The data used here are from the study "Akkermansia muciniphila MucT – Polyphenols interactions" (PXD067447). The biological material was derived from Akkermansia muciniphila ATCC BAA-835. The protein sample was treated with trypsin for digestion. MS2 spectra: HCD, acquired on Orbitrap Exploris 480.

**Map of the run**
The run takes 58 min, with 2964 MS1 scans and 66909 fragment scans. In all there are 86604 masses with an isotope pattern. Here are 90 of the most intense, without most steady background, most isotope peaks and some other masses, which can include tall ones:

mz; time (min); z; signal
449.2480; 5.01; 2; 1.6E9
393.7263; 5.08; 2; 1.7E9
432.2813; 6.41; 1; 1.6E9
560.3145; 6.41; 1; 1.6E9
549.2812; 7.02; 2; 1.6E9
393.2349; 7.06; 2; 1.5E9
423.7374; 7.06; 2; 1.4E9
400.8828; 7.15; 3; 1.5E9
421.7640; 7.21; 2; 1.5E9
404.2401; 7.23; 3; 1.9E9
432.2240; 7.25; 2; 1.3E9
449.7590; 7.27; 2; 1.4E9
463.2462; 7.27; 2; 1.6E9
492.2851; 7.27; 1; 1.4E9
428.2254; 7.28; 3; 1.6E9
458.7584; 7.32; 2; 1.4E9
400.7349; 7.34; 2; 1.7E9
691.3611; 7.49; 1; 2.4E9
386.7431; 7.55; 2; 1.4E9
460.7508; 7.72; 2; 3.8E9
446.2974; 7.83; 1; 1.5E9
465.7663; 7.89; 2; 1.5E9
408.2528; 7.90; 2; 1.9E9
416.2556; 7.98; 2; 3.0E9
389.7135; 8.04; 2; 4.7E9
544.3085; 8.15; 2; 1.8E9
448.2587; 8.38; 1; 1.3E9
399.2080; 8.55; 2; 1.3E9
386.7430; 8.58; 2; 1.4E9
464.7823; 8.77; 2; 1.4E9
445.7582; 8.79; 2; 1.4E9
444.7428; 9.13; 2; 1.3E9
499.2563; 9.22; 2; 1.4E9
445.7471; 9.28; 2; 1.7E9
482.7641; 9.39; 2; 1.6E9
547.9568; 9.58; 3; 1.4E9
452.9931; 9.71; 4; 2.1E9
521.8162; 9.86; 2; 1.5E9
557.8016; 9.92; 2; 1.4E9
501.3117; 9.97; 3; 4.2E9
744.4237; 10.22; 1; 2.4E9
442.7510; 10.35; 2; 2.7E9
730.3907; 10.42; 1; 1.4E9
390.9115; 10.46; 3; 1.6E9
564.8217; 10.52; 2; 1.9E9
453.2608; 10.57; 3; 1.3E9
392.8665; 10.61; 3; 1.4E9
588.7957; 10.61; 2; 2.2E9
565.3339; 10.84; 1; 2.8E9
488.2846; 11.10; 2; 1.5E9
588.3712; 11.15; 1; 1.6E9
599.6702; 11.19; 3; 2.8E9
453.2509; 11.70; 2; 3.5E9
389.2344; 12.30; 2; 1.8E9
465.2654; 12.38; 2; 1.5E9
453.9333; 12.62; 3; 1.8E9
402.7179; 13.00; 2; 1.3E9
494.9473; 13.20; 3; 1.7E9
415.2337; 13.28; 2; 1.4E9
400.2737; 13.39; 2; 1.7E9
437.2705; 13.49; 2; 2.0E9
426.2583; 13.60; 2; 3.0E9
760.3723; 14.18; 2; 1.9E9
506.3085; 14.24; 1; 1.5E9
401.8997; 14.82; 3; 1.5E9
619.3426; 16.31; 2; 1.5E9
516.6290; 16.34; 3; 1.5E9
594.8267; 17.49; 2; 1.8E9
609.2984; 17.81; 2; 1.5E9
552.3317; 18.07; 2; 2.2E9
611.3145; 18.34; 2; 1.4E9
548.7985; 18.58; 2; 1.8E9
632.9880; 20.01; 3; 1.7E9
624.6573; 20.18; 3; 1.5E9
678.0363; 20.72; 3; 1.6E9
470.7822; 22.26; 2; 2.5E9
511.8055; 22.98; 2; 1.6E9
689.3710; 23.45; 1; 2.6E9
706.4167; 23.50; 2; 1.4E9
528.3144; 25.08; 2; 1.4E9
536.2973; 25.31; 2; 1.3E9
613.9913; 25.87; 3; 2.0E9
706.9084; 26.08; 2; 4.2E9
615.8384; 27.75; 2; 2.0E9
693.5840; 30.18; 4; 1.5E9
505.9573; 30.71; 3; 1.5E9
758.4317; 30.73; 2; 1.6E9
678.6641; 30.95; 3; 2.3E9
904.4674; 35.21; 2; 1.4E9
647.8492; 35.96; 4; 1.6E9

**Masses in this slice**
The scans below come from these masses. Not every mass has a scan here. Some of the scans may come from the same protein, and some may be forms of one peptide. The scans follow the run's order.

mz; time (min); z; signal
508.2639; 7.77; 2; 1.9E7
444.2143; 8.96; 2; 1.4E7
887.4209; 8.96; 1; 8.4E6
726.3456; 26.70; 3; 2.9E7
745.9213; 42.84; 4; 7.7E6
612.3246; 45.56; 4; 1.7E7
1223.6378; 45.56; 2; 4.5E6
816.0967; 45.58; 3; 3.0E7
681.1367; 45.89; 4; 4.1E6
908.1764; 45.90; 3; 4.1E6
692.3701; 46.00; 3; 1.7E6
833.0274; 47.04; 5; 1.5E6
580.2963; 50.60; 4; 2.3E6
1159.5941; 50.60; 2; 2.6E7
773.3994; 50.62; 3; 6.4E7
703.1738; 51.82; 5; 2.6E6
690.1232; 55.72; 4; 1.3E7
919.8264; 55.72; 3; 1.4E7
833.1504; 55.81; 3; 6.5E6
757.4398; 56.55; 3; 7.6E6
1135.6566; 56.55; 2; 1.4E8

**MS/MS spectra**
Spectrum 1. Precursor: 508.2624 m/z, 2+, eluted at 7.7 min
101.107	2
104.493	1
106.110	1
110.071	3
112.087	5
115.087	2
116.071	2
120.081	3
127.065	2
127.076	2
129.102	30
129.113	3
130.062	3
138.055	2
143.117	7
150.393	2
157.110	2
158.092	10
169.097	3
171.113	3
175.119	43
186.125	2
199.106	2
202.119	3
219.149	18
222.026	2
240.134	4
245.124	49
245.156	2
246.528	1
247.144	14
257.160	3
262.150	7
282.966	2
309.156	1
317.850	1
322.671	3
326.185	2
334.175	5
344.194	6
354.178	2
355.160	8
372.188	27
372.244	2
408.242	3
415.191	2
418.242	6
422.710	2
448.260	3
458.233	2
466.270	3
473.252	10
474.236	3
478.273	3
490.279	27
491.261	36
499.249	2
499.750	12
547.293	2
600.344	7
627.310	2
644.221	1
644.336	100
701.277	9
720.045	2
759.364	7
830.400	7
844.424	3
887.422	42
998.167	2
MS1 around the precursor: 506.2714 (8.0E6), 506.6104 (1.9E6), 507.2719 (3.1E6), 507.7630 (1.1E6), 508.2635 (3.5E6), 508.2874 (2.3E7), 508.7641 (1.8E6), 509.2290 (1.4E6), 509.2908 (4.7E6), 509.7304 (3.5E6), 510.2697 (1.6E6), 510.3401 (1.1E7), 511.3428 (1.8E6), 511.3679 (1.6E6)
Assigned peaks: 175.119 y1+ +R; 418.242 y4+ +SVG; 644.336 y6+ +PE; 322.671 y6++; 759.364 y7+ +D; 830.400 y8+ +A; 887.422 y9+ +G; 186.125 b2+ +KG; 257.160 b3+ +A; 372.188 b4+ +D; 157.110 y1-H2O+; 158.092 y1-NH3+; 627.310 y6-NH3+; 169.097 b2-NH3+; 240.134 b3-NH3+; 354.178 b4-H2O+; 355.160 b4-NH3+; 101.107 a1+; 344.194 a4+; 499.750 parent-NH3++; 112.087 R-NH3 immonium; 129.113 R immonium
Sequences that fit: {"KGADPESVGR": 0.99}

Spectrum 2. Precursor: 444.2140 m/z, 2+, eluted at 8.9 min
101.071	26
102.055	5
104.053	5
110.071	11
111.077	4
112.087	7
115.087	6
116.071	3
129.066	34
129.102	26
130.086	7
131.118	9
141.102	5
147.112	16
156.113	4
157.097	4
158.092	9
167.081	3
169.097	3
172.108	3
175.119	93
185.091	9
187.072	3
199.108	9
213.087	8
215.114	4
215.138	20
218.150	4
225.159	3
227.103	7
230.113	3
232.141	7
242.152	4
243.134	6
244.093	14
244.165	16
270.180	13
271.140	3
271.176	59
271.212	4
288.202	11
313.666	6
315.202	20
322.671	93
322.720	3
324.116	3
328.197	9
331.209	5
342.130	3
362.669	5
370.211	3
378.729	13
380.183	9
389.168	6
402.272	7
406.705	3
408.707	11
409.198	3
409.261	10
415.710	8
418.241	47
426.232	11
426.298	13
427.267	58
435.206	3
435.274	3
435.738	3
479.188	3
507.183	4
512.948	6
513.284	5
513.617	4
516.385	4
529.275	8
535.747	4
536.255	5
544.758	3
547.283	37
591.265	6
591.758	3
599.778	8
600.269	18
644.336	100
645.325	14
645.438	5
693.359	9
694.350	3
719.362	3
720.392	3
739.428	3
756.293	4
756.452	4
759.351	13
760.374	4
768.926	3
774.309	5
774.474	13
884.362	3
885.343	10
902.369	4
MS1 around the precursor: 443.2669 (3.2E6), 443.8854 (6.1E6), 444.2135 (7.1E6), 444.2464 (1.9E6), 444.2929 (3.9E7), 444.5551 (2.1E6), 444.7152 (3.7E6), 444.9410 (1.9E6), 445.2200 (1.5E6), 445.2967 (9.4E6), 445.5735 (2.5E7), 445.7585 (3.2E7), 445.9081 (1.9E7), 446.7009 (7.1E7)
Compared with scan 1, this peptide measures about 128.10 Da lighter. Shared peaks include that scan's y1+, y4+, y6+ and y6++. Moved by the same mass: that scan's b3+ to 129.066 (b2+ here), b4+ to 244.093 (b3+ here).
Assigned peaks: 175.119 y1+ +R; 232.141 y2+ +G; 331.209 y3+ +V; 418.241 y4+ +S; 547.283 y5+ +E; 644.336 y6+ +P; 322.671 y6++; 380.183 y7++ +D; 129.066 b2+ +GA; 244.093 b3+ +D; 158.092 y1-NH3+; 215.114 y2-NH3+; 529.275 y5-H2O+; 313.666 y6-H2O++; 101.071 a2+; 435.206 parent-H2O++; 129.102 internal VG-CO; 157.097 internal VG; 185.091 internal DP-CO; 187.072 internal AD; 199.108 internal PE-CO; 213.087 internal DP; 227.103 internal PE; 342.130 internal DPE; 102.055 E immonium; 112.087 R-NH3 immonium
Sequences that fit: {"GADPESVGR": 0.99}

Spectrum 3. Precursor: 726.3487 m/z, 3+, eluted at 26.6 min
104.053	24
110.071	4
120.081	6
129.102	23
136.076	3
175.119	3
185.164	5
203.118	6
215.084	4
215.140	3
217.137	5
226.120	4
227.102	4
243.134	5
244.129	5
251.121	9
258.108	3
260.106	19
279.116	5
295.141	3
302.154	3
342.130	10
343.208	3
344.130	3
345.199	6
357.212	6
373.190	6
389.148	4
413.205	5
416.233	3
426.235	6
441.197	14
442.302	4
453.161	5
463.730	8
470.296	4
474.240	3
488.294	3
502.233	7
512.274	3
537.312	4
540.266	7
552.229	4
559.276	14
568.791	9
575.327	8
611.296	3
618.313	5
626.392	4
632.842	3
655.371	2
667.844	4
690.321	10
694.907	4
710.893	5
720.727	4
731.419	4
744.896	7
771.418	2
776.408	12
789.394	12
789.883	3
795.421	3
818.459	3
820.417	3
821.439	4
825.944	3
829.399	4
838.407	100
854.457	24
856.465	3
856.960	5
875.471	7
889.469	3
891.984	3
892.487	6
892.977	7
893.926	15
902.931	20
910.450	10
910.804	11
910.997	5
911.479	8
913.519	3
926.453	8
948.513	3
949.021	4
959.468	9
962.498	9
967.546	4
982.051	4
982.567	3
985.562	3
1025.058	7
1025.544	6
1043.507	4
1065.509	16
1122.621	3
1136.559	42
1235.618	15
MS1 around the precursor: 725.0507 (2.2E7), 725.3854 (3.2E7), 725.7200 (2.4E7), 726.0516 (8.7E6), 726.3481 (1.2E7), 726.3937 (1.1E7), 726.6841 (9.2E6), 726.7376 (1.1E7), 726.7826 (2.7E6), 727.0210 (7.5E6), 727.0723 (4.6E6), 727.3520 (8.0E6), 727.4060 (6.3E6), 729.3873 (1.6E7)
Assigned peaks: 488.294 y5+; 575.327 y6+ +S; 731.419 y8+ +GV; 818.459 y9+ +S; 875.471 y10+ +G; 962.498 y11+ +S; 1065.509 y12+ +C; 1136.559 y13+ +A; 1235.618 y14+ +V; 618.313 y14++; 667.844 y15++ +V; 789.883 y17++ +ED; 838.407 y18++ +P; 902.931 y19++ +E; 959.468 y20++ +L; 260.106 b3+ +AGM; 373.190 b4+ +L; 502.233 b5+ +E; 129.102 y1-H2O+; 343.208 y3-NH3+; 829.399 y18-H2O++; 893.926 y19-H2O++; 345.199 a4+; 474.240 a5+; 215.140 internal LE-CO; 226.120 internal SGV-H2O; 227.102 internal EP; 243.134 internal LE; 244.129 internal SGV; 302.154 internal GML; 342.130 internal PED; 441.197 internal PEDV; 540.266 internal PEDVV; 104.053 M immonium
Sequences that fit: {"AGMLEPEDVVACSGSGVSGAGRK": 0.99}

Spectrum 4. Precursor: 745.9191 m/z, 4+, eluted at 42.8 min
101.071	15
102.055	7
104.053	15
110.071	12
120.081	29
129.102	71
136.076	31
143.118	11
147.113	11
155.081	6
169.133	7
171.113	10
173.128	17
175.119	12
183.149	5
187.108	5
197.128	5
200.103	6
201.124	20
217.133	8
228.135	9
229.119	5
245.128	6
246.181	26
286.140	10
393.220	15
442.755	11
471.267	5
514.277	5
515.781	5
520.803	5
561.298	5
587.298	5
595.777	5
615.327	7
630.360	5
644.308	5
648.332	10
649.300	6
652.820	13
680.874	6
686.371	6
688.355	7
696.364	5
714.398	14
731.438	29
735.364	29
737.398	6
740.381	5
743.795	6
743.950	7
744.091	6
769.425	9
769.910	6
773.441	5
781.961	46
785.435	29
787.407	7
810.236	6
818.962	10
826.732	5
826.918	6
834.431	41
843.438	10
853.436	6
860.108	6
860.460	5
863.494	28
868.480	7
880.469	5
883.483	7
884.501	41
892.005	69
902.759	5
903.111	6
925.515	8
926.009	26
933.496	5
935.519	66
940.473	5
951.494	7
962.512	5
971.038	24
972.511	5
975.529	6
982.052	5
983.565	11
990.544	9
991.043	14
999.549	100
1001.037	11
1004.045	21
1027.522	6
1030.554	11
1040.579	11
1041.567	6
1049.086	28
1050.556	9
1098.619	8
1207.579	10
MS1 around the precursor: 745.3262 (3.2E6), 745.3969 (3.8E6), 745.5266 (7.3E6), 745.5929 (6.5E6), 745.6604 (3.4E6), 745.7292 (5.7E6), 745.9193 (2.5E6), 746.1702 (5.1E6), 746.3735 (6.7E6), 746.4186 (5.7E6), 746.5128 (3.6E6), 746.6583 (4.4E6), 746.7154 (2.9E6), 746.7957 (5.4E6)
Assigned peaks: 175.119 y1+ +R; 731.438 y12++; 781.961 y13++ +T; 863.494 y14++ +Y; 892.005 y15++ +G; 935.519 y16++ +S; 971.038 y17++ +A; 999.549 y18++ +G; 1049.086 y19++ +V; 1098.619 y20++ +V; 615.327 b5+; 714.398 b6+ +V; 785.435 b7+ +A; 393.220 b7++; 884.501 b8+ +V; 442.755 b8++; 983.565 b9+ +V; 520.803 b10++ +G; 1030.554 b20++; 773.441 y13-NH3++; 883.483 y15-NH3++; 990.544 y18-H2O++; 991.043 y18-NH3++; 143.118 internal VA-CO; 171.113 internal VA; 228.135 internal QV; 101.071 Q immonium; 102.055 E immonium; 104.053 M immonium; 110.071 H immonium; 136.076 Y immonium
Sequences that fit: {"MKQVQVAVVGASGYTGQELLRILLNHR": 0.99}
Likely interfering peptide: MPDVVKFFENPVVSSAVESR/3 at m/z 746.38, with 561.298 y5+; 648.332 y6+; 735.364 y7+; 834.431 y8+; 933.496 y9+; 1207.579 b10+

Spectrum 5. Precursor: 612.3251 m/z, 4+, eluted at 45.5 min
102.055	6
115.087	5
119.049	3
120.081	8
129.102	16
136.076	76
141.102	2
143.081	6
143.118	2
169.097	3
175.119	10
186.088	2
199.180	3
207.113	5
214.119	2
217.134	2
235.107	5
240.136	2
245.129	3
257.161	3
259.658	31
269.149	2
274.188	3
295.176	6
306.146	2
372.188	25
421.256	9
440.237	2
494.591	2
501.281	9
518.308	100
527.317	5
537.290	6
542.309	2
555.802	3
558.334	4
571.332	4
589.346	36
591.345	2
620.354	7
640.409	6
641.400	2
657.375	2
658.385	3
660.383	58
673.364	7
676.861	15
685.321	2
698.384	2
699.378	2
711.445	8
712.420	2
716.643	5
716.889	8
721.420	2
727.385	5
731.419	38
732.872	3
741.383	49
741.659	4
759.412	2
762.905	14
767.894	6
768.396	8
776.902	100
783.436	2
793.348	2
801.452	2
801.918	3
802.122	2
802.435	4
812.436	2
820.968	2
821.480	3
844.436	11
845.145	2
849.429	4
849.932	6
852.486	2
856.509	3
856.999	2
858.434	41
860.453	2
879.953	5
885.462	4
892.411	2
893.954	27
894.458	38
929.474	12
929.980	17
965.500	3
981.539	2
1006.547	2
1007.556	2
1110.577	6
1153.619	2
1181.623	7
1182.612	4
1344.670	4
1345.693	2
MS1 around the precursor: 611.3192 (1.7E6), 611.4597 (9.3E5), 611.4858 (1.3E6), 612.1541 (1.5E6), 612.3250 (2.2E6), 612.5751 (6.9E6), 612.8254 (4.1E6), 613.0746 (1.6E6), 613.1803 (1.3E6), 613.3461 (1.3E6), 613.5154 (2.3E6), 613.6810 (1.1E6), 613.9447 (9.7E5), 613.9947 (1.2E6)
Against scan 1, the neutral mass is about 1430.76 Da heavier. Recurring here: that scan's b3+, b4+ and y1+.
Assigned peaks: 175.119 y1+ +R; 274.188 y2+ +V; 421.256 y3+ +F; 518.308 y4+ +P; 259.658 y4++; 589.346 y5+ +A; 295.176 y5++; 660.383 y6+ +A; 731.419 y7+ +A; 257.161 b3+ +KGA; 372.188 b4+ +D; 685.321 b7+ +PES; 555.802 b11++; 676.861 b13++ +LE; 741.383 b14++ +E; 494.591 b14+++; 776.902 b15++ +A; 858.434 b16++ +Y; 893.954 b17++ +A; 929.474 b18++ +A; 501.281 y4-NH3+; 169.097 b2-NH3+; 240.136 b3-NH3+; 120.081 b3-H2O++; 732.872 b14-NH3++; 767.894 b15-H2O++; 768.396 b15-NH3++; 849.429 b16-H2O++; 115.087 internal AA-CO; 143.081 internal AA; 207.113 internal AY-CO; 214.119 internal AAA; 217.134 internal PF-CO; 235.107 internal AY; 245.129 internal PF; 306.146 internal AYA; 102.055 E immonium; 136.076 Y immonium; 849.932 b16-H2O++ M+1; 894.458 b17++ M+1; 929.980 b18++ M+1
Sequences that fit: {"KGADPESVGRLLEEAYAAAPFVR": 0.99}

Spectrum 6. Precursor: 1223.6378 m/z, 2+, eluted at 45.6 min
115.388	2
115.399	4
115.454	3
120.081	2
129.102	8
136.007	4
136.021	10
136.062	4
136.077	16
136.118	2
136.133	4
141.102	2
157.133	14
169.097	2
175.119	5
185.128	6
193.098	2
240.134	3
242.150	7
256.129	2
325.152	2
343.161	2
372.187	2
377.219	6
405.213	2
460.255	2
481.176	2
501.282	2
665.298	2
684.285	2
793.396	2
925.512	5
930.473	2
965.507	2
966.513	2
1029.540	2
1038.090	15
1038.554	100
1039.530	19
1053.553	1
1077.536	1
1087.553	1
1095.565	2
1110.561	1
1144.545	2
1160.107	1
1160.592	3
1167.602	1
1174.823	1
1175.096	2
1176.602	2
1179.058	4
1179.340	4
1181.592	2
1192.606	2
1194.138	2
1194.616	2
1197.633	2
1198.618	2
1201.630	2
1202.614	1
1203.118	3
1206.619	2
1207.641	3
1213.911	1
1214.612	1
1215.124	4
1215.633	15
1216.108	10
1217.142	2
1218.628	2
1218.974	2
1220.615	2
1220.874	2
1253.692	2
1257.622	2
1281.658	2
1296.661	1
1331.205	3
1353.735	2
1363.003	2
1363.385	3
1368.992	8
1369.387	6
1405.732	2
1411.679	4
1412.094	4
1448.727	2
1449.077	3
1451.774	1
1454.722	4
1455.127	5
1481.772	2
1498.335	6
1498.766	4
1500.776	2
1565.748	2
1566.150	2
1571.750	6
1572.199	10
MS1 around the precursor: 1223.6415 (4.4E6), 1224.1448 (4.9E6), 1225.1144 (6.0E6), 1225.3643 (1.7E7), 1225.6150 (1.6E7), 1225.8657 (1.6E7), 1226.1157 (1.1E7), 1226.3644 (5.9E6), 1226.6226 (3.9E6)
Assigned peaks: 175.119 y1+ +R; 1095.565 y20++; 372.187 b4+; 1481.772 b14+; 501.282 y4-NH3+; 1077.536 y10-NH3+; 1029.540 y19-NH3++; 169.097 b2-NH3+; 240.134 b3-NH3+; 1215.124 parent-NH3++; 120.081 F immonium; 136.077 Y immonium
Sequences that fit: {"KGADPESVGRLLEEAYAAAPFVR": 0.60, "none of these": 0.40}

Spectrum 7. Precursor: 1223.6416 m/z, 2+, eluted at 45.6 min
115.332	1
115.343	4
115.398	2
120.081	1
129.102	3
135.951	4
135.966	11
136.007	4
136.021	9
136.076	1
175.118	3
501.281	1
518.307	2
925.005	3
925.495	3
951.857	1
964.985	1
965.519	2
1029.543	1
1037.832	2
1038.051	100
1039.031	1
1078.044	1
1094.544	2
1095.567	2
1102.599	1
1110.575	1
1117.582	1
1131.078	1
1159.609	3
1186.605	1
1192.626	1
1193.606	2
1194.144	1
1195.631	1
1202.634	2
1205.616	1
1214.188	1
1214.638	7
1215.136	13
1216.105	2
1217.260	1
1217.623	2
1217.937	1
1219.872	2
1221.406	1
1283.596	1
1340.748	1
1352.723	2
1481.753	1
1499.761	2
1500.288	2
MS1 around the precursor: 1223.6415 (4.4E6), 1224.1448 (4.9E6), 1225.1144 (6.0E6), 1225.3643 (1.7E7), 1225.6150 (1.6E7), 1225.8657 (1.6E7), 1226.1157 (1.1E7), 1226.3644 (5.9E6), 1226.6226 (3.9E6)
Assigned peaks: 175.118 y1+ +R; 518.307 y4+ +PFV; 965.519 y9+; 1094.544 y10+ +E; 925.005 y17++; 1038.051 y19++ +PE; 1095.567 y20++ +D; 1131.078 y21++ +A; 1159.609 y22++ +G; 1110.575 b11+; 1352.723 b13+ +LE; 1481.753 b14+ +E; 964.985 b19++; 501.281 y4-NH3+; 1205.616 y11-H2O+; 1029.543 y19-NH3++; 1078.044 b21-H2O++; 1214.638 parent-H2O++; 1215.136 parent-NH3++; 120.081 F immonium; 136.076 Y immonium
Sequences that fit: {"KGADPESVGRLLEEAYAAAPFVR": 0.90}

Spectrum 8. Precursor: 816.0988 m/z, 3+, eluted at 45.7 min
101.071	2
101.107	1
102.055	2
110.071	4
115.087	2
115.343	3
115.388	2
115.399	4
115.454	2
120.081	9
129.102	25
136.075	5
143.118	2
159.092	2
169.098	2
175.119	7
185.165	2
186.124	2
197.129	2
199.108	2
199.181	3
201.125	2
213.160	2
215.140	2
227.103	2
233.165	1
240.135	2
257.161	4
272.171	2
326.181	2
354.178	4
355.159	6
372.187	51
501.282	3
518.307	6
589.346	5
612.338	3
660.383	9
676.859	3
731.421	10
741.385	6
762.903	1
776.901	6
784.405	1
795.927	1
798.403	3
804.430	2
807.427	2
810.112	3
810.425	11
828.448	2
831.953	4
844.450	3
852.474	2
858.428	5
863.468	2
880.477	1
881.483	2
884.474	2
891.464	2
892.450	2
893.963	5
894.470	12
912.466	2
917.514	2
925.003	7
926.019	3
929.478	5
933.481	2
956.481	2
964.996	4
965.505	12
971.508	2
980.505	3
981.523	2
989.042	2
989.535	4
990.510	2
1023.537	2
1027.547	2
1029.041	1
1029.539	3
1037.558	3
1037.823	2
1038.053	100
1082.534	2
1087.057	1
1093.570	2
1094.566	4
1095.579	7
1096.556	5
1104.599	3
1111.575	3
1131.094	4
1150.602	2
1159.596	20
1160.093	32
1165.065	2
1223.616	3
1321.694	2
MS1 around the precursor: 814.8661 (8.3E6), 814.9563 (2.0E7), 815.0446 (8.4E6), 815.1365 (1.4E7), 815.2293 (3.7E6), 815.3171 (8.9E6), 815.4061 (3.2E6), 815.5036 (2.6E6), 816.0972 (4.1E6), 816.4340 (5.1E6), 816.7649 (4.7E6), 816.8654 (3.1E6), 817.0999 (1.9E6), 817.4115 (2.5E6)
Same neutral mass as scan 5, at another charge and at about the same time. Shared peaks include scan 5's b16++, b17++, b18++, y1+, y4+, y5+, y6+ and y7+.
Assigned peaks: 175.119 y1+ +R; 518.307 y4+ +PFV; 589.346 y5+ +A; 660.383 y6+ +A; 731.421 y7+ +A; 894.470 y8+ +Y; 965.505 y9+ +A; 1094.566 y10+ +E; 1223.616 y11+ +E; 831.953 y15++; 881.483 y16++ +V; 925.003 y17++ +S; 989.535 y18++ +E; 1038.053 y19++ +P; 1095.579 y20++ +D; 1131.094 y21++ +A; 1159.596 y22++ +G; 186.124 b2+ +KG; 257.161 b3+ +A; 372.187 b4+ +D; 612.338 b12++; 676.859 b13++ +E; 741.385 b14++ +E; 776.901 b15++ +A; 858.428 b16++ +Y; 893.963 b17++ +A; 929.478 b18++ +A; 964.996 b19++ +A; 1087.057 b21++ +PF; 501.282 y4-NH3+; 980.505 y18-H2O++; 1029.041 y19-H2O++; 1029.539 y19-NH3++; 1150.602 y22-H2O++; 169.098 b2-NH3+; 240.135 b3-NH3+; 120.081 b3-H2O++; 354.178 b4-H2O+; 355.159 b4-NH3+; 1093.570 b11-NH3+; 956.481 b19-NH3++; 101.107 a1+; 810.425 parent-NH3+++; 199.108 internal PE-CO; 227.103 internal PE; 102.055 E immonium; 136.075 Y immonium; 1160.093 y22++ M+1
Sequences that fit: {"KGADPESVGRLLEEAYAAAPFVR": 0.99}

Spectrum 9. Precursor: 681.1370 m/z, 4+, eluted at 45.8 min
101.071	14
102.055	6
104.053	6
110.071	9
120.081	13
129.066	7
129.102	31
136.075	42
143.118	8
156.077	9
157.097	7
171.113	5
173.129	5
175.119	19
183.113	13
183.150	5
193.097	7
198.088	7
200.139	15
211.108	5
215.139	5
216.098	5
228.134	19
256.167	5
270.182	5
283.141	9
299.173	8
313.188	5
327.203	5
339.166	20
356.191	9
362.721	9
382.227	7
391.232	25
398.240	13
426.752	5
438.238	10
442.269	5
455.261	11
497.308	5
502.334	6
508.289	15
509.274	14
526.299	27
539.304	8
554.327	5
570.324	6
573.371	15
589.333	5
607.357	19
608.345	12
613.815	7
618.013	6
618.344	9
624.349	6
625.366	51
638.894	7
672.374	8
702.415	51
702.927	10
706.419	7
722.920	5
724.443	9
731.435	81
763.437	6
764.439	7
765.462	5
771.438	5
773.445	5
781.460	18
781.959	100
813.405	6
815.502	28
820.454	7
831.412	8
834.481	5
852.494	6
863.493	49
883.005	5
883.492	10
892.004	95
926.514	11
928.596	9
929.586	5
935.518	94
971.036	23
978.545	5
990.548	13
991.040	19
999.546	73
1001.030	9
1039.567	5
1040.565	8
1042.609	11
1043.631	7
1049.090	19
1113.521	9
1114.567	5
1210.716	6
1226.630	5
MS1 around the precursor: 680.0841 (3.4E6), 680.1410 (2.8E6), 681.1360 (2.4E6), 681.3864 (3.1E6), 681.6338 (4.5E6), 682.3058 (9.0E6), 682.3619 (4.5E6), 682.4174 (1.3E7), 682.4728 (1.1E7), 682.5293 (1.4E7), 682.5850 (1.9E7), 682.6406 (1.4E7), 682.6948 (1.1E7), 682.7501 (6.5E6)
Relative to scan 4, the neutral mass is about 259.13 Da lighter. Recurring here: scan 4's y12++, y13++, y14++, y15++, y16++, y17++, y18++ and y19++. Moved by the same mass: that scan's b5+ to 356.191 (b3+ here), b6+ to 455.261 (b4+ here), b7+ to 526.299 (b5+ here), b8+ to 625.366 (b6+ here).
Assigned peaks: 175.119 y1+ +R; 539.304 y4+ +LNH; 638.894 y10++; 702.927 y11++ +Q; 731.435 y12++ +G; 781.959 y13++ +T; 863.493 y14++ +Y; 892.004 y15++ +G; 935.518 y16++ +S; 971.036 y17++ +A; 999.546 y18++ +G; 1049.090 y19++ +V; 624.349 y23++++; 228.134 b2+ +QV; 356.191 b3+ +Q; 455.261 b4+ +V; 526.299 b5+ +A; 625.366 b6+ +V; 781.460 b8+ +VG; 852.494 b9+ +A; 722.920 y12-NH3++; 773.445 y13-NH3++; 883.005 y15-H2O++; 883.492 y15-NH3++; 926.514 y16-H2O++; 990.548 y18-H2O++; 991.040 y18-NH3++; 1040.565 y19-NH3++; 211.108 b2-NH3+; 339.166 b3-NH3+; 438.238 b4-NH3+; 508.289 b5-H2O+; 509.274 b5-NH3+; 607.357 b6-H2O+; 608.345 b6-NH3+; 706.419 b7-H2O+; 834.481 b9-H2O+; 978.545 b11-H2O+; 101.071 a1+; 200.139 a2+; 129.066 internal GA; 129.102 internal VG-CO; 143.118 internal VA-CO; 157.097 internal VG; 171.113 internal VA; 198.088 internal GAS-H2O; 216.098 internal GAS; 256.167 internal VVG; 270.182 internal VAV; 299.173 internal QVA; 327.203 internal VQV; 398.240 internal VQVA; 102.055 E immonium; 110.071 H immonium; 136.075 Y immonium
Sequences that fit: {"QVQVAVVGASGYTGQELLRILLNHR": 0.99}

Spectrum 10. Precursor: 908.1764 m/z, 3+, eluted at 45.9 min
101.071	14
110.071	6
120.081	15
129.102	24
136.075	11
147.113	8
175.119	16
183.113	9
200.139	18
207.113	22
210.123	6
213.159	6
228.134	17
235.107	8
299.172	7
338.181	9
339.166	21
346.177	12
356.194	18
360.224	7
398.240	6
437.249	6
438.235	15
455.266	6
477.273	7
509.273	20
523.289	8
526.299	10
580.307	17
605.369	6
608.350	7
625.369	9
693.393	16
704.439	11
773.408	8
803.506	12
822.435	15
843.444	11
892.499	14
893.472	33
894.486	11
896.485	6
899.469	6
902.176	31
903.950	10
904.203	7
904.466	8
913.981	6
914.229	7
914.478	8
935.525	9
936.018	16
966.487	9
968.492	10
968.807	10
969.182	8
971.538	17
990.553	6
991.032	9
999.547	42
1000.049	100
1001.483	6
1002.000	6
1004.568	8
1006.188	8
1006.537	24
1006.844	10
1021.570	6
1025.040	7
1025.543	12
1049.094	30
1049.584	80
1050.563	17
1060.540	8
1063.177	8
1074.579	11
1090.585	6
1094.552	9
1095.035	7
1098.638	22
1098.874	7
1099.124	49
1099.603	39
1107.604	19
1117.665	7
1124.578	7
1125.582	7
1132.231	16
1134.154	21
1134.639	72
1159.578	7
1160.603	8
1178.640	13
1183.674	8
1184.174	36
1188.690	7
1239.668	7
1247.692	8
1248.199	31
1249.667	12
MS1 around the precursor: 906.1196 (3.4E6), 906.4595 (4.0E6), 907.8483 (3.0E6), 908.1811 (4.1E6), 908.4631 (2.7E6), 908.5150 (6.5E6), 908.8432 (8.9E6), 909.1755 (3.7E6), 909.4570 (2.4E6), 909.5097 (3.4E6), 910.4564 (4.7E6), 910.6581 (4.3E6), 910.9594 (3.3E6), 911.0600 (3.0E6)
Assigned peaks: 175.119 y1+ +R; 892.499 y15++; 936.018 y16++ +S; 971.538 y17++ +A; 1000.049 y18++ +G; 1049.584 y19++ +V; 1099.124 y20++ +V; 1134.639 y21++ +A; 1184.174 y22++ +V; 1248.199 y23++ +Q; 228.134 b2+ +QV; 356.194 b3+ +Q; 455.266 b4+ +V; 526.299 b5+ +A; 625.369 b6+ +V; 991.032 y18-H2O++; 1090.585 y20-NH3++; 1239.668 y23-NH3++; 210.123 b2-H2O+; 338.181 b3-H2O+; 339.166 b3-NH3+; 437.249 b4-H2O+; 438.235 b4-NH3+; 509.273 b5-NH3+; 608.350 b6-NH3+; 101.071 a1+; 200.139 a2+; 902.176 parent-H2O+++; 299.172 internal QVA; 398.240 internal VQVA; 110.071 H immonium; 136.075 Y immonium
Sequences that fit: {"QVQVAVVGASGYTGQELLRILLN(deam)HR": 0.50, "QVQVAVVGASGYTGQ(deam)ELLRILLNHR": 0.40}

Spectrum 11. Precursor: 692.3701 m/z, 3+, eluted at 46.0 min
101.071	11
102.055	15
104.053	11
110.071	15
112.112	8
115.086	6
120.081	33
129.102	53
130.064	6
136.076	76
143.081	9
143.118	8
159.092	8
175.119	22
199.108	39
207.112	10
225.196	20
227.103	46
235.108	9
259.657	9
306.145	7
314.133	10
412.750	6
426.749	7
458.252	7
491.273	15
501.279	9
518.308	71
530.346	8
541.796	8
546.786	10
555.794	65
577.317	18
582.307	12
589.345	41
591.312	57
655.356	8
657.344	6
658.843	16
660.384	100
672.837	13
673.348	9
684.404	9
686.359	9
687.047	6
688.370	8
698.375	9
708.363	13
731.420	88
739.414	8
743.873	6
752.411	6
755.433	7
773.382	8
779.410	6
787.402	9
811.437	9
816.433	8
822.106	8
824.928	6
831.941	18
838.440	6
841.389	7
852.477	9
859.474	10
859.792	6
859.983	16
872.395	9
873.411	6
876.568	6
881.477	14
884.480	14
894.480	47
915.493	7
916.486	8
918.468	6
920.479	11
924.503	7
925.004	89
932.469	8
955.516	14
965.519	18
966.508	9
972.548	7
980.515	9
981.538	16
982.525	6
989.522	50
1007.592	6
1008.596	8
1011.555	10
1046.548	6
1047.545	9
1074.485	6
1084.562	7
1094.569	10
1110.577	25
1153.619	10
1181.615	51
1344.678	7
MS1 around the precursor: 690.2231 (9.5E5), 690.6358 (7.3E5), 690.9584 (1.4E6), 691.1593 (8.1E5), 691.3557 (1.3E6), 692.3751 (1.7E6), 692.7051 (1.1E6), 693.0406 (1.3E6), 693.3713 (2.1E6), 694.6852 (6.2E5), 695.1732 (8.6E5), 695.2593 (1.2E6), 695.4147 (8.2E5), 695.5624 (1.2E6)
Compared with scan 7, this peptide measures about 371.18 Da lighter. Shared peaks include that scan's y1+, y4+, y9+ and y17++. Moved by the same mass, divided by the ion's charge: that scan's b13+ to 981.538 (b9+ here), b14+ to 1110.577 (b10+ here), b19++ to 779.410 (b15++ here).
Assigned peaks: 175.119 y1+ +R; 518.308 y4+ +PFV; 259.657 y4++; 589.345 y5+ +A; 660.384 y6+ +A; 731.420 y7+ +A; 894.480 y8+ +Y; 965.519 y9+ +A; 1094.569 y10+ +E; 831.941 y15++; 881.477 y16++ +V; 925.004 y17++ +S; 989.522 y18++ +E; 227.103 b2+ +PE; 314.133 b3+ +S; 739.414 b7+; 426.749 b8++ +L; 981.538 b9+ +E; 491.273 b9++; 1110.577 b10+ +E; 555.794 b10++; 1181.615 b11+ +A; 591.312 b11++; 1344.678 b12+ +Y; 672.837 b12++; 708.363 b13++ +A; 743.873 b14++ +A; 779.410 b15++ +A; 501.279 y4-NH3+; 916.486 y17-NH3++; 980.515 y18-H2O++; 546.786 b10-H2O++; 582.307 b11-H2O++; 199.108 a2+; 1153.619 a11+; 686.359 parent-H2O+++; 115.086 internal AA-CO; 143.081 internal AA; 207.112 internal AY-CO; 235.108 internal AY; 306.145 internal AYA; 102.055 E immonium; 120.081 F immonium; 136.076 Y immonium
Sequences that fit: {"PESVGRLLEEAYAAAPFVR": 0.99}

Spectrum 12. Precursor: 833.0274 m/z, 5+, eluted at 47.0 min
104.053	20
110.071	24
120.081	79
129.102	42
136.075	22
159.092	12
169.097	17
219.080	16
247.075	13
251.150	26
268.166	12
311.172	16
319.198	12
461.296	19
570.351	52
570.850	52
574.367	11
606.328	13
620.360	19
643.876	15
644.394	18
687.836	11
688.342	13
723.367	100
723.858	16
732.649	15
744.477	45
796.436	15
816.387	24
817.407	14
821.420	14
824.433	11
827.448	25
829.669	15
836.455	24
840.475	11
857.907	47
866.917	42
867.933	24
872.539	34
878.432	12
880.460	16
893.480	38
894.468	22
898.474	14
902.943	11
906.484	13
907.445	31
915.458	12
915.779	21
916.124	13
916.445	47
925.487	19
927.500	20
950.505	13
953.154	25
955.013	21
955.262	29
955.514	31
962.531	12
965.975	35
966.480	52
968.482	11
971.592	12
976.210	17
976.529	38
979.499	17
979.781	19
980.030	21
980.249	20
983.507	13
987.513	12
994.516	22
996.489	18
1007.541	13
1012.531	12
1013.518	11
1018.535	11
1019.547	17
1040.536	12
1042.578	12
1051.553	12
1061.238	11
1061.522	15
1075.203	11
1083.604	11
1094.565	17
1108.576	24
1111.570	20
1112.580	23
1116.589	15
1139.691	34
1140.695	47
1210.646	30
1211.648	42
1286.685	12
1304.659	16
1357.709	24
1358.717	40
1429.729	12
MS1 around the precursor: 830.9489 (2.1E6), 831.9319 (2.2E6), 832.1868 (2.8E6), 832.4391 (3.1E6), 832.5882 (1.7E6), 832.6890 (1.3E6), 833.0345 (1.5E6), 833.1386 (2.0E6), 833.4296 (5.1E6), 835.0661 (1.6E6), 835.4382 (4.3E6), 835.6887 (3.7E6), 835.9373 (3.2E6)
Assigned peaks: 319.198 y3+ +TAK; 620.360 y6+ +STI; 723.367 y7+ +C; 836.455 y8+ +I; 893.480 y9+ +G; 994.516 y10+ +T; 1108.576 y11+ +N; 1358.717 y26++; 1429.729 y28++ +AA; 251.150 b2+ +HL; 687.836 b12++; 816.387 b15++ +AGE; 866.917 b16++ +T; 916.445 b17++ +V; 965.975 b18++ +V; 915.458 b25+++; 953.154 b26+++ +I; 1018.535 b28+++ +PV; 129.102 y1-H2O+; 976.529 y10-H2O+; 1286.685 y13-H2O+; 1061.522 b9-H2O+; 857.907 b16-H2O++; 907.445 b17-H2O++; 311.172 internal PVN; 104.053 M immonium; 110.071 H immonium; 120.081 F immonium; 688.342 b12++ M+1; 966.480 b18++ M+1
Sequences that fit: {"HLSEIEQELSHAAGETVVMSFTPHLIPVNTGICSTITAK": 0.90}

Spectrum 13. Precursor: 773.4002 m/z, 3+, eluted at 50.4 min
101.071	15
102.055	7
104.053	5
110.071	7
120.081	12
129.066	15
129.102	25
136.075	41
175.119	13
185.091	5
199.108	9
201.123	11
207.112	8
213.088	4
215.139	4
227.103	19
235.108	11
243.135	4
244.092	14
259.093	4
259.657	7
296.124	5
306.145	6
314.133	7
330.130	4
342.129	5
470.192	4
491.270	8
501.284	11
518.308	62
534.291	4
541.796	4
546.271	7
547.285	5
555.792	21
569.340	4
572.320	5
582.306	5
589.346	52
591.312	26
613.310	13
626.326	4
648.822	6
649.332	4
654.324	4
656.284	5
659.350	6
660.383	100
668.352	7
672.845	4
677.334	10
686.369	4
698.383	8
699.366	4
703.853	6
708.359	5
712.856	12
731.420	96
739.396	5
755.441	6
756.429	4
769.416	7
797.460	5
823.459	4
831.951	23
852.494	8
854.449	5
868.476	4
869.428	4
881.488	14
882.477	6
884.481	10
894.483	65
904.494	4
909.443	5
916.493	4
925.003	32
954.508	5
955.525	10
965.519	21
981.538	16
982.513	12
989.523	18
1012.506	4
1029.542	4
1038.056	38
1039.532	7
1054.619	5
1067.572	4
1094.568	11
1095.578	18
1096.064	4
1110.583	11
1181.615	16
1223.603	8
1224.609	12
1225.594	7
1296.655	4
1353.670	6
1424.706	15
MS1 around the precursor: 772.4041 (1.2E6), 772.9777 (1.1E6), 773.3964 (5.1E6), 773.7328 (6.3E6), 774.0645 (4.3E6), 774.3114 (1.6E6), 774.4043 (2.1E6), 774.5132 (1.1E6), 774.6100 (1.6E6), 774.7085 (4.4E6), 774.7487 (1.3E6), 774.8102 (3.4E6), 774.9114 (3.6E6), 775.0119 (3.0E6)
Relative to scan 7, this peptide measures about 128.09 Da lighter. Recurring here: scan 7's y1+, y4+, y9+, y10+, y17++ and y19++. Moved by the same mass: scan 7's b13+ to 1224.609 (b12+ here), b14+ to 1353.670 (b13+ here).
Assigned peaks: 175.119 y1+ +R; 518.308 y4+ +PFV; 259.657 y4++; 589.346 y5+ +A; 660.383 y6+ +A; 731.420 y7+ +A; 894.483 y8+ +Y; 965.519 y9+ +A; 1094.568 y10+ +E; 1223.603 y11+ +E; 831.951 y15++; 881.488 y16++ +V; 925.003 y17++ +S; 989.523 y18++ +E; 1038.056 y19++ +P; 129.066 b2+ +GA; 244.092 b3+ +D; 470.192 b5+ +PE; 656.284 b7+ +SV; 1095.578 b11+; 1224.609 b12+ +E; 1353.670 b13+ +E; 677.334 b13++; 1424.706 b14+ +A; 712.856 b14++; 501.284 y4-NH3+; 572.320 y5-NH3+; 916.493 y17-NH3++; 1029.542 y19-NH3++; 703.853 b14-H2O++; 101.071 a2+; 185.091 internal DP-CO; 199.108 internal PE-CO; 207.112 internal AY-CO; 213.088 internal DP; 215.139 internal LE-CO; 227.103 internal PE; 235.108 internal AY; 243.135 internal LE; 259.093 internal EE; 296.124 internal PES-H2O; 306.145 internal AYA; 314.133 internal PES; 330.130 internal EEA; 342.129 internal DPE; 626.326 internal PESVGR; 102.055 E immonium; 120.081 F immonium; 136.075 Y immonium
Sequences that fit: {"GADPESVGRLLEEAYAAAPFVR": 0.99}

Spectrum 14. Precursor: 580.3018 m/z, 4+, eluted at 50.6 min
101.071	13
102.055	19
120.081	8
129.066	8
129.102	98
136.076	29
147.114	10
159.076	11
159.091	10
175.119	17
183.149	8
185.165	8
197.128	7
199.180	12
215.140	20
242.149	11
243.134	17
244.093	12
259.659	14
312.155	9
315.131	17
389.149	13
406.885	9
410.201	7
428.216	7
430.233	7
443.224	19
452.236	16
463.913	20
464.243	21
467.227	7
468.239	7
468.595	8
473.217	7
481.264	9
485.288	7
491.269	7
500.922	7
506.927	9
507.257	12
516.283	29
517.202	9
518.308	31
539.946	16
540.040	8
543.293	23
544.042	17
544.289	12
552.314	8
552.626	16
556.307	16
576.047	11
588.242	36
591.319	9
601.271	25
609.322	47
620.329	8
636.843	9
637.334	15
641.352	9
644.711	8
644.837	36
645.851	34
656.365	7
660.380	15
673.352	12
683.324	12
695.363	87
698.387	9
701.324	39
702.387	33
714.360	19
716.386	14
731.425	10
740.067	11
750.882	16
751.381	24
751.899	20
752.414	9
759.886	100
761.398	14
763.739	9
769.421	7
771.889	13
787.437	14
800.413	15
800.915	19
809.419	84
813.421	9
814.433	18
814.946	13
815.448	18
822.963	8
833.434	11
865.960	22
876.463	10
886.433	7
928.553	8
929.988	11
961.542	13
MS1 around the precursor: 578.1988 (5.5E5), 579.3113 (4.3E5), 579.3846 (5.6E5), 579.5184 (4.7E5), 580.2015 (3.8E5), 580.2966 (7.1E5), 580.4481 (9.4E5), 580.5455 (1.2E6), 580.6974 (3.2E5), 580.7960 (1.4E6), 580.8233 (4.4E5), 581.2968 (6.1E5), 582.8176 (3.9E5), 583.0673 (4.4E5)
The same neutral mass as scan 13, at another charge and at about the same time. The peaks in common include that scan's b2+, b3+, y1+, y4+, y4++, y6+ and y7+.
Assigned peaks: 175.119 y1+ +R; 518.308 y4+ +PFV; 259.659 y4++; 660.380 y6+ +AA; 731.425 y7+ +A; 129.066 b2+ +GA; 244.093 b3+ +D; 716.386 y13-H2O++; 101.071 a2+; 576.047 parent-NH3++++; 102.055 E immonium; 120.081 F immonium; 136.076 Y immonium
Sequences that fit: {"GADPESVGRLLEEAYAAAPFVR": 0.90}

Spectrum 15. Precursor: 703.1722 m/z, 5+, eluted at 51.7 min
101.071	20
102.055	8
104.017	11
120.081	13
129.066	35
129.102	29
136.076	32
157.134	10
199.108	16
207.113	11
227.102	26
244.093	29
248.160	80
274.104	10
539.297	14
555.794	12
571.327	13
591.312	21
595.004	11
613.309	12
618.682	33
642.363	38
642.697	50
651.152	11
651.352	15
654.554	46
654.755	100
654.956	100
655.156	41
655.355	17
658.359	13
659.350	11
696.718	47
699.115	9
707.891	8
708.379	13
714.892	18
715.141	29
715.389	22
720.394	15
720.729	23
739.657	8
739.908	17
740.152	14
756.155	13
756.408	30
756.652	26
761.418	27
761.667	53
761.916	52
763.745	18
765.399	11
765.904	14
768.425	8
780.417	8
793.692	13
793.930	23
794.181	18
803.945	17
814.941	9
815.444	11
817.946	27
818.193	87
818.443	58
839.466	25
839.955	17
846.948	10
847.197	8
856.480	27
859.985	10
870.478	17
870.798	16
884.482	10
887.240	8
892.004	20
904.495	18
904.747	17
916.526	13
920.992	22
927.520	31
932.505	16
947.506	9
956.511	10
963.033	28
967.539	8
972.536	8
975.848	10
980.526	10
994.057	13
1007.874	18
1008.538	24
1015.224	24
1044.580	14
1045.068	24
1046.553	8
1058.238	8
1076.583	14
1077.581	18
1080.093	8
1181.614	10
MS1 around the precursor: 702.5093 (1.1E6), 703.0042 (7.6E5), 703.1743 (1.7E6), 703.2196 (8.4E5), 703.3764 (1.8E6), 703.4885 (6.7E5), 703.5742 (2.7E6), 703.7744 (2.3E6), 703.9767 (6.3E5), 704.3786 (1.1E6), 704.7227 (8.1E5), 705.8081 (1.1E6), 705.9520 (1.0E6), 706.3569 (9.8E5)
Relative to scan 13, the neutral mass is about 1193.65 Da heavier. Recurring here: that scan's b2+ and b3+. Shifted by that mass, divided by the ion's charge: that scan's y4++ to 856.480 (y15++ here).
Assigned peaks: 248.160 y2+ +TK; 856.480 y15++; 571.327 y15+++; 892.004 y16++ +A; 595.004 y16+++; 927.520 y17++ +A; 618.682 y17+++; 963.033 y18++ +A; 642.363 y18+++; 1044.580 y19++ +Y; 696.718 y19+++; 1080.093 y20++ +A; 720.394 y20+++; 654.554 y30^5; 129.066 b2+ +GA; 244.093 b3+ +D; 129.102 y1-H2O+; 1077.581 b11-H2O+; 101.071 a2+; 102.055 E immonium; 120.081 F immonium; 136.076 Y immonium; 642.697 y18+++ M+1; 654.755 y30^5 M+1; 654.956 y30^5 M+2; 655.156 y30^5 M+3; 720.729 y20+++ M+1
Sequences that fit: {"GADPESVGRLLEEAYAAAPFVRLLGRNQPADTK": 0.90}

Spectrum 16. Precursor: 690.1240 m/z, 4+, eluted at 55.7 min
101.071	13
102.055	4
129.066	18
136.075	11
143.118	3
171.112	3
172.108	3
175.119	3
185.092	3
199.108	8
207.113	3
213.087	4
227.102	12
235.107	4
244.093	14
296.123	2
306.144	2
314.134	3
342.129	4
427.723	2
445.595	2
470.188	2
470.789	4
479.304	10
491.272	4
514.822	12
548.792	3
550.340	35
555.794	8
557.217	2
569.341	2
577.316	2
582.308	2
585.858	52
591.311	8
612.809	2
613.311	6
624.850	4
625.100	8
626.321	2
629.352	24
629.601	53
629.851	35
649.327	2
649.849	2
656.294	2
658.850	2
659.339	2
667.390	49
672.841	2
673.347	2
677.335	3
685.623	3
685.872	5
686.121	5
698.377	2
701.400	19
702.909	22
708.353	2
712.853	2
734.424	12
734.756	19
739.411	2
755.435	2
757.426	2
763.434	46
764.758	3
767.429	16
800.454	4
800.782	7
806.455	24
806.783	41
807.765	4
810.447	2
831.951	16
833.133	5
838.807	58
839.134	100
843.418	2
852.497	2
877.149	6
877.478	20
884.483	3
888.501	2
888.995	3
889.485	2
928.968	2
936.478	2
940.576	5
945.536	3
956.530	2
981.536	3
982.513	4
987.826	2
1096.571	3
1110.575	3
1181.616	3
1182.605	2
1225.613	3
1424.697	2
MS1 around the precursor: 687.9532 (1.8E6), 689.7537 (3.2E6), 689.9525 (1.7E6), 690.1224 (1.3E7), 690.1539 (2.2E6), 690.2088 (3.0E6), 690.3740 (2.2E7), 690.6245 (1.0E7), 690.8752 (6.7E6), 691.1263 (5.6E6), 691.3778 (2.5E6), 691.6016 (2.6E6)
Relative to scan 13, this peptide measures about 439.29 Da heavier. Shared peaks include scan 13's b2+, b3+, b5+, b7+, b13++, b14+, b14++ and y1+. Shifted by that mass, divided by the ion's charge: that scan's y4++ to 479.304 (y8++ here).
Assigned peaks: 175.119 y1+ +R; 479.304 y8++; 514.822 y9++ +A; 550.340 y10++ +A; 585.858 y11++ +A; 667.390 y12++ +Y; 702.909 y13++ +A; 767.429 y14++ +E; 831.951 y15++ +E; 888.501 y16++ +L; 701.400 y19+++ +GRL; 734.424 y20+++ +V; 763.434 y21+++ +S; 806.455 y22+++ +E; 629.352 y23++++ +P; 877.149 y24+++ +D; 129.066 b2+ +GA; 244.093 b3+ +D; 470.188 b5+ +PE; 557.217 b6+ +S; 656.294 b7+ +V; 612.809 b12++; 677.335 b13++ +E; 1424.697 b14+ +A; 712.853 b14++; 940.576 y8-NH3+; 470.789 y8-NH3++; 101.071 a2+; 685.623 parent-H2O++++; 685.872 parent-NH3++++; 143.118 internal LG-CO; 171.112 internal LG; 185.092 internal DP-CO; 199.108 internal PE-CO; 207.113 internal AY-CO; 213.087 internal DP; 227.102 internal PE; 235.107 internal AY; 296.123 internal PES-H2O; 306.144 internal AYA; 314.134 internal PES; 342.129 internal DPE; 102.055 E immonium; 136.075 Y immonium; 629.601 y23++++ M+1; 629.851 y23++++ M+2; 686.121 parent-NH3++++ M+1; 734.756 y20+++ M+1; 806.783 y22+++ M+1; 888.995 y16++ M+1
Sequences that fit: {"GADPESVGRLLEEAYAAAPFVRLLGR": 0.99}

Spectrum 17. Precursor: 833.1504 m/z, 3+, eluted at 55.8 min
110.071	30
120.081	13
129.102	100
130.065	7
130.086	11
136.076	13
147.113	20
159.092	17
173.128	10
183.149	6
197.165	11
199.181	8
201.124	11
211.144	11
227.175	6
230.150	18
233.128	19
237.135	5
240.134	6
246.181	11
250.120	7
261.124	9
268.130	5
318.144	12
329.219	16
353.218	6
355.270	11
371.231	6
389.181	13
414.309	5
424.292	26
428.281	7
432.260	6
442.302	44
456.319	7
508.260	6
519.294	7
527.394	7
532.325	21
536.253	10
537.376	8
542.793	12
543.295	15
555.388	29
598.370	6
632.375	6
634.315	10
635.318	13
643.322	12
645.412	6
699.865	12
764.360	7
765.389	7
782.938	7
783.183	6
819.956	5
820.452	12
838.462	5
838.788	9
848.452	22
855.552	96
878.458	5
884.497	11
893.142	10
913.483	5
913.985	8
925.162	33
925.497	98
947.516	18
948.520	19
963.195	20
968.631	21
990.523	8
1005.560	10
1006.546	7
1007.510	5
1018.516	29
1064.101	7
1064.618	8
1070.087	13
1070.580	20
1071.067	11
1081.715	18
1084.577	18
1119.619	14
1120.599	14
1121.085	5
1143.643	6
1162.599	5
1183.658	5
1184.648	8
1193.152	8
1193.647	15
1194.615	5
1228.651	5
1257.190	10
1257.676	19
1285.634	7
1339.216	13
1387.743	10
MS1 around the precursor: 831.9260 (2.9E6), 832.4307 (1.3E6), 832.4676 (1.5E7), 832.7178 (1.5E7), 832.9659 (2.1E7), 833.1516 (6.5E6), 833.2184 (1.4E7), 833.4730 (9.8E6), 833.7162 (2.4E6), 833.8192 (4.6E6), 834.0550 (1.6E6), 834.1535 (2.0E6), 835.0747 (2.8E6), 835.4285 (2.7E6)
Assigned peaks: 532.325 y4+; 645.412 y5+ +I; 855.552 y7+ +PL; 428.281 y7++; 968.631 y8+ +L; 1081.715 y9+ +L; 598.370 b6+; 1018.516 b10+; 1285.634 b13-H2O+; 643.322 b13-H2O++; 699.865 b14-H2O++; 990.523 a10+; 371.231 internal IVAS; 120.081 F immonium; 136.076 Y immonium
Sequences that fit: {"ARIVASPGCYPTSILLPLIPLFR": 0.90}

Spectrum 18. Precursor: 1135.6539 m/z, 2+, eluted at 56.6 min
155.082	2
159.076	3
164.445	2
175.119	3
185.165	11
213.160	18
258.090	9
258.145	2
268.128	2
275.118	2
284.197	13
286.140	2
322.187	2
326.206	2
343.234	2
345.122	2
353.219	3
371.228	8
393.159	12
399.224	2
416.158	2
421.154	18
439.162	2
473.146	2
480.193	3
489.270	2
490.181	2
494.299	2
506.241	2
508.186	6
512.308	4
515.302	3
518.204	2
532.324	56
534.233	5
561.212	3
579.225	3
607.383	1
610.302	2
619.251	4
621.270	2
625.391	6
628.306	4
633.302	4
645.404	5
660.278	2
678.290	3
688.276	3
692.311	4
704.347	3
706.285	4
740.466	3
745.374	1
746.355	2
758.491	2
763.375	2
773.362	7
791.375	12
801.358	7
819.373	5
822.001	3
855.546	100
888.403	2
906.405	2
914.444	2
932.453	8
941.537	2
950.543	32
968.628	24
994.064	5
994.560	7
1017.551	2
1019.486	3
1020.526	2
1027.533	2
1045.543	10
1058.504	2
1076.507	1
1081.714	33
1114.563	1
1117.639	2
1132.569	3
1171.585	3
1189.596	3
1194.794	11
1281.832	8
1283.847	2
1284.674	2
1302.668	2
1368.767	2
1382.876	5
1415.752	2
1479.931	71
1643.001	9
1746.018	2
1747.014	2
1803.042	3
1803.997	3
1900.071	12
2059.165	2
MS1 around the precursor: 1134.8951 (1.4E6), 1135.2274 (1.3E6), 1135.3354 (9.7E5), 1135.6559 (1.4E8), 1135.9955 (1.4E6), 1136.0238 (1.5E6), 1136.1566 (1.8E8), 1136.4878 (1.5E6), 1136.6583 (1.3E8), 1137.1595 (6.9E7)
Relative to scan 17, the neutral mass is about 227.14 Da lighter. Recurring here: scan 17's y4+, y5+, y7+, y8+ and y9+. Shifted by that mass: scan 17's b6+ to 371.228 (b4+ here), b10+ to 791.375 (b8+ here).
Assigned peaks: 175.119 y1+ +R; 322.187 y2+ +F; 532.324 y4+ +PL; 645.404 y5+ +I; 758.491 y6+ +L; 855.546 y7+ +P; 968.628 y8+ +L; 1081.714 y9+ +L; 1194.794 y10+ +I; 1281.832 y11+ +S; 1382.876 y12+ +T; 1479.931 y13+ +P; 740.466 y13++; 1643.001 y14+ +Y; 822.001 y14++; 1746.018 y15+ +C; 1803.042 y16+ +G; 1900.071 y17+ +P; 950.543 y17++; 994.064 y18++ +S; 213.160 b2+ +IV; 284.197 b3+ +A; 371.228 b4+ +S; 628.306 b7+ +PGC; 791.375 b8+ +Y; 1076.507 b11+ +PTS; 1189.596 b12+ +I; 1302.668 b13+ +L; 1415.752 b14+ +L; 515.302 y4-NH3+; 941.537 y17-H2O++; 353.219 b4-H2O+; 610.302 b7-H2O+; 773.362 b8-H2O+; 1058.504 b11-H2O+; 1171.585 b12-H2O+; 1284.674 b13-H2O+; 185.165 a2+; 343.234 a4+; 763.375 a8+; 155.082 internal PG; 159.076 internal AS; 258.090 internal PGC; 258.145 internal VAS; 268.128 internal PTS-H2O; 286.140 internal PTS; 345.122 internal SPGC; 399.224 internal PTSI; 421.154 internal PGCY; 512.308 internal PTSIL; 518.204 internal PGCYP; 619.251 internal PGCYPT; 625.391 internal PTSILL; 994.560 y18++ M+1; 1747.014 y15+ M+1
Sequences that fit: {"IVASPGCYPTSILLPLIPLFR": 0.99}

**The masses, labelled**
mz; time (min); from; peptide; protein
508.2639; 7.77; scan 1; KGADPESVGR; argC
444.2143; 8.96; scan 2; GADPESVGR; argC
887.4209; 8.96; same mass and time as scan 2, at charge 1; GADPESVGR; argC
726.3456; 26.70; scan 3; AGMLEPEDVVACSGSGVSGAGRK; argC
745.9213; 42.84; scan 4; MKQVQVAVVGASGYTGQELLRILLNHR; argC
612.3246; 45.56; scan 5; KGADPESVGRLLEEAYAAAPFVR; argC
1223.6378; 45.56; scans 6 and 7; KGADPESVGRLLEEAYAAAPFVR; argC
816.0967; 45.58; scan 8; KGADPESVGRLLEEAYAAAPFVR; argC
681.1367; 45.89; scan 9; QVQVAVVGASGYTGQELLRILLNHR; argC
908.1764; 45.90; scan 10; QVQVAVVGASGYTGQELLRILLN(deam)HR (uncertain); argC
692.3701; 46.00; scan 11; PESVGRLLEEAYAAAPFVR; argC
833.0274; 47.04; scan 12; HLSEIEQELSHAAGETVVMSFTPHLIPVNTGICSTITAK; argC
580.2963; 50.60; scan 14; GADPESVGRLLEEAYAAAPFVR; argC
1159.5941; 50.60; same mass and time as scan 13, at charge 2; GADPESVGRLLEEAYAAAPFVR; argC
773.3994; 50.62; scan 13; GADPESVGRLLEEAYAAAPFVR; argC
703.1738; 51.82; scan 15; GADPESVGRLLEEAYAAAPFVRLLGRNQPADTK; argC
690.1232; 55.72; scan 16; GADPESVGRLLEEAYAAAPFVRLLGR; argC
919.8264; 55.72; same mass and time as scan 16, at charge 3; GADPESVGRLLEEAYAAAPFVRLLGR; argC
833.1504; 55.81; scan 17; ARIVASPGCYPTSILLPLIPLFR; argC
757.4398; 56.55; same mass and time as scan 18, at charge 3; IVASPGCYPTSILLPLIPLFR; argC
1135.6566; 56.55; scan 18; IVASPGCYPTSILLPLIPLFR; argC

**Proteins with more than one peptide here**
- Scans 1, 2, 3, 4, 5, 7, 8, 9, 10, 11, 12, 13, 14, 15, 16, 17 and 18: 13 peptides of N-acetyl-gamma-glutamyl-phosphate reductase (argC, B2UKZ6). These scans cover residues 1-27, 147-192, 216-254 and 257-290 of its 347 residues. Scan 6 may belong here too.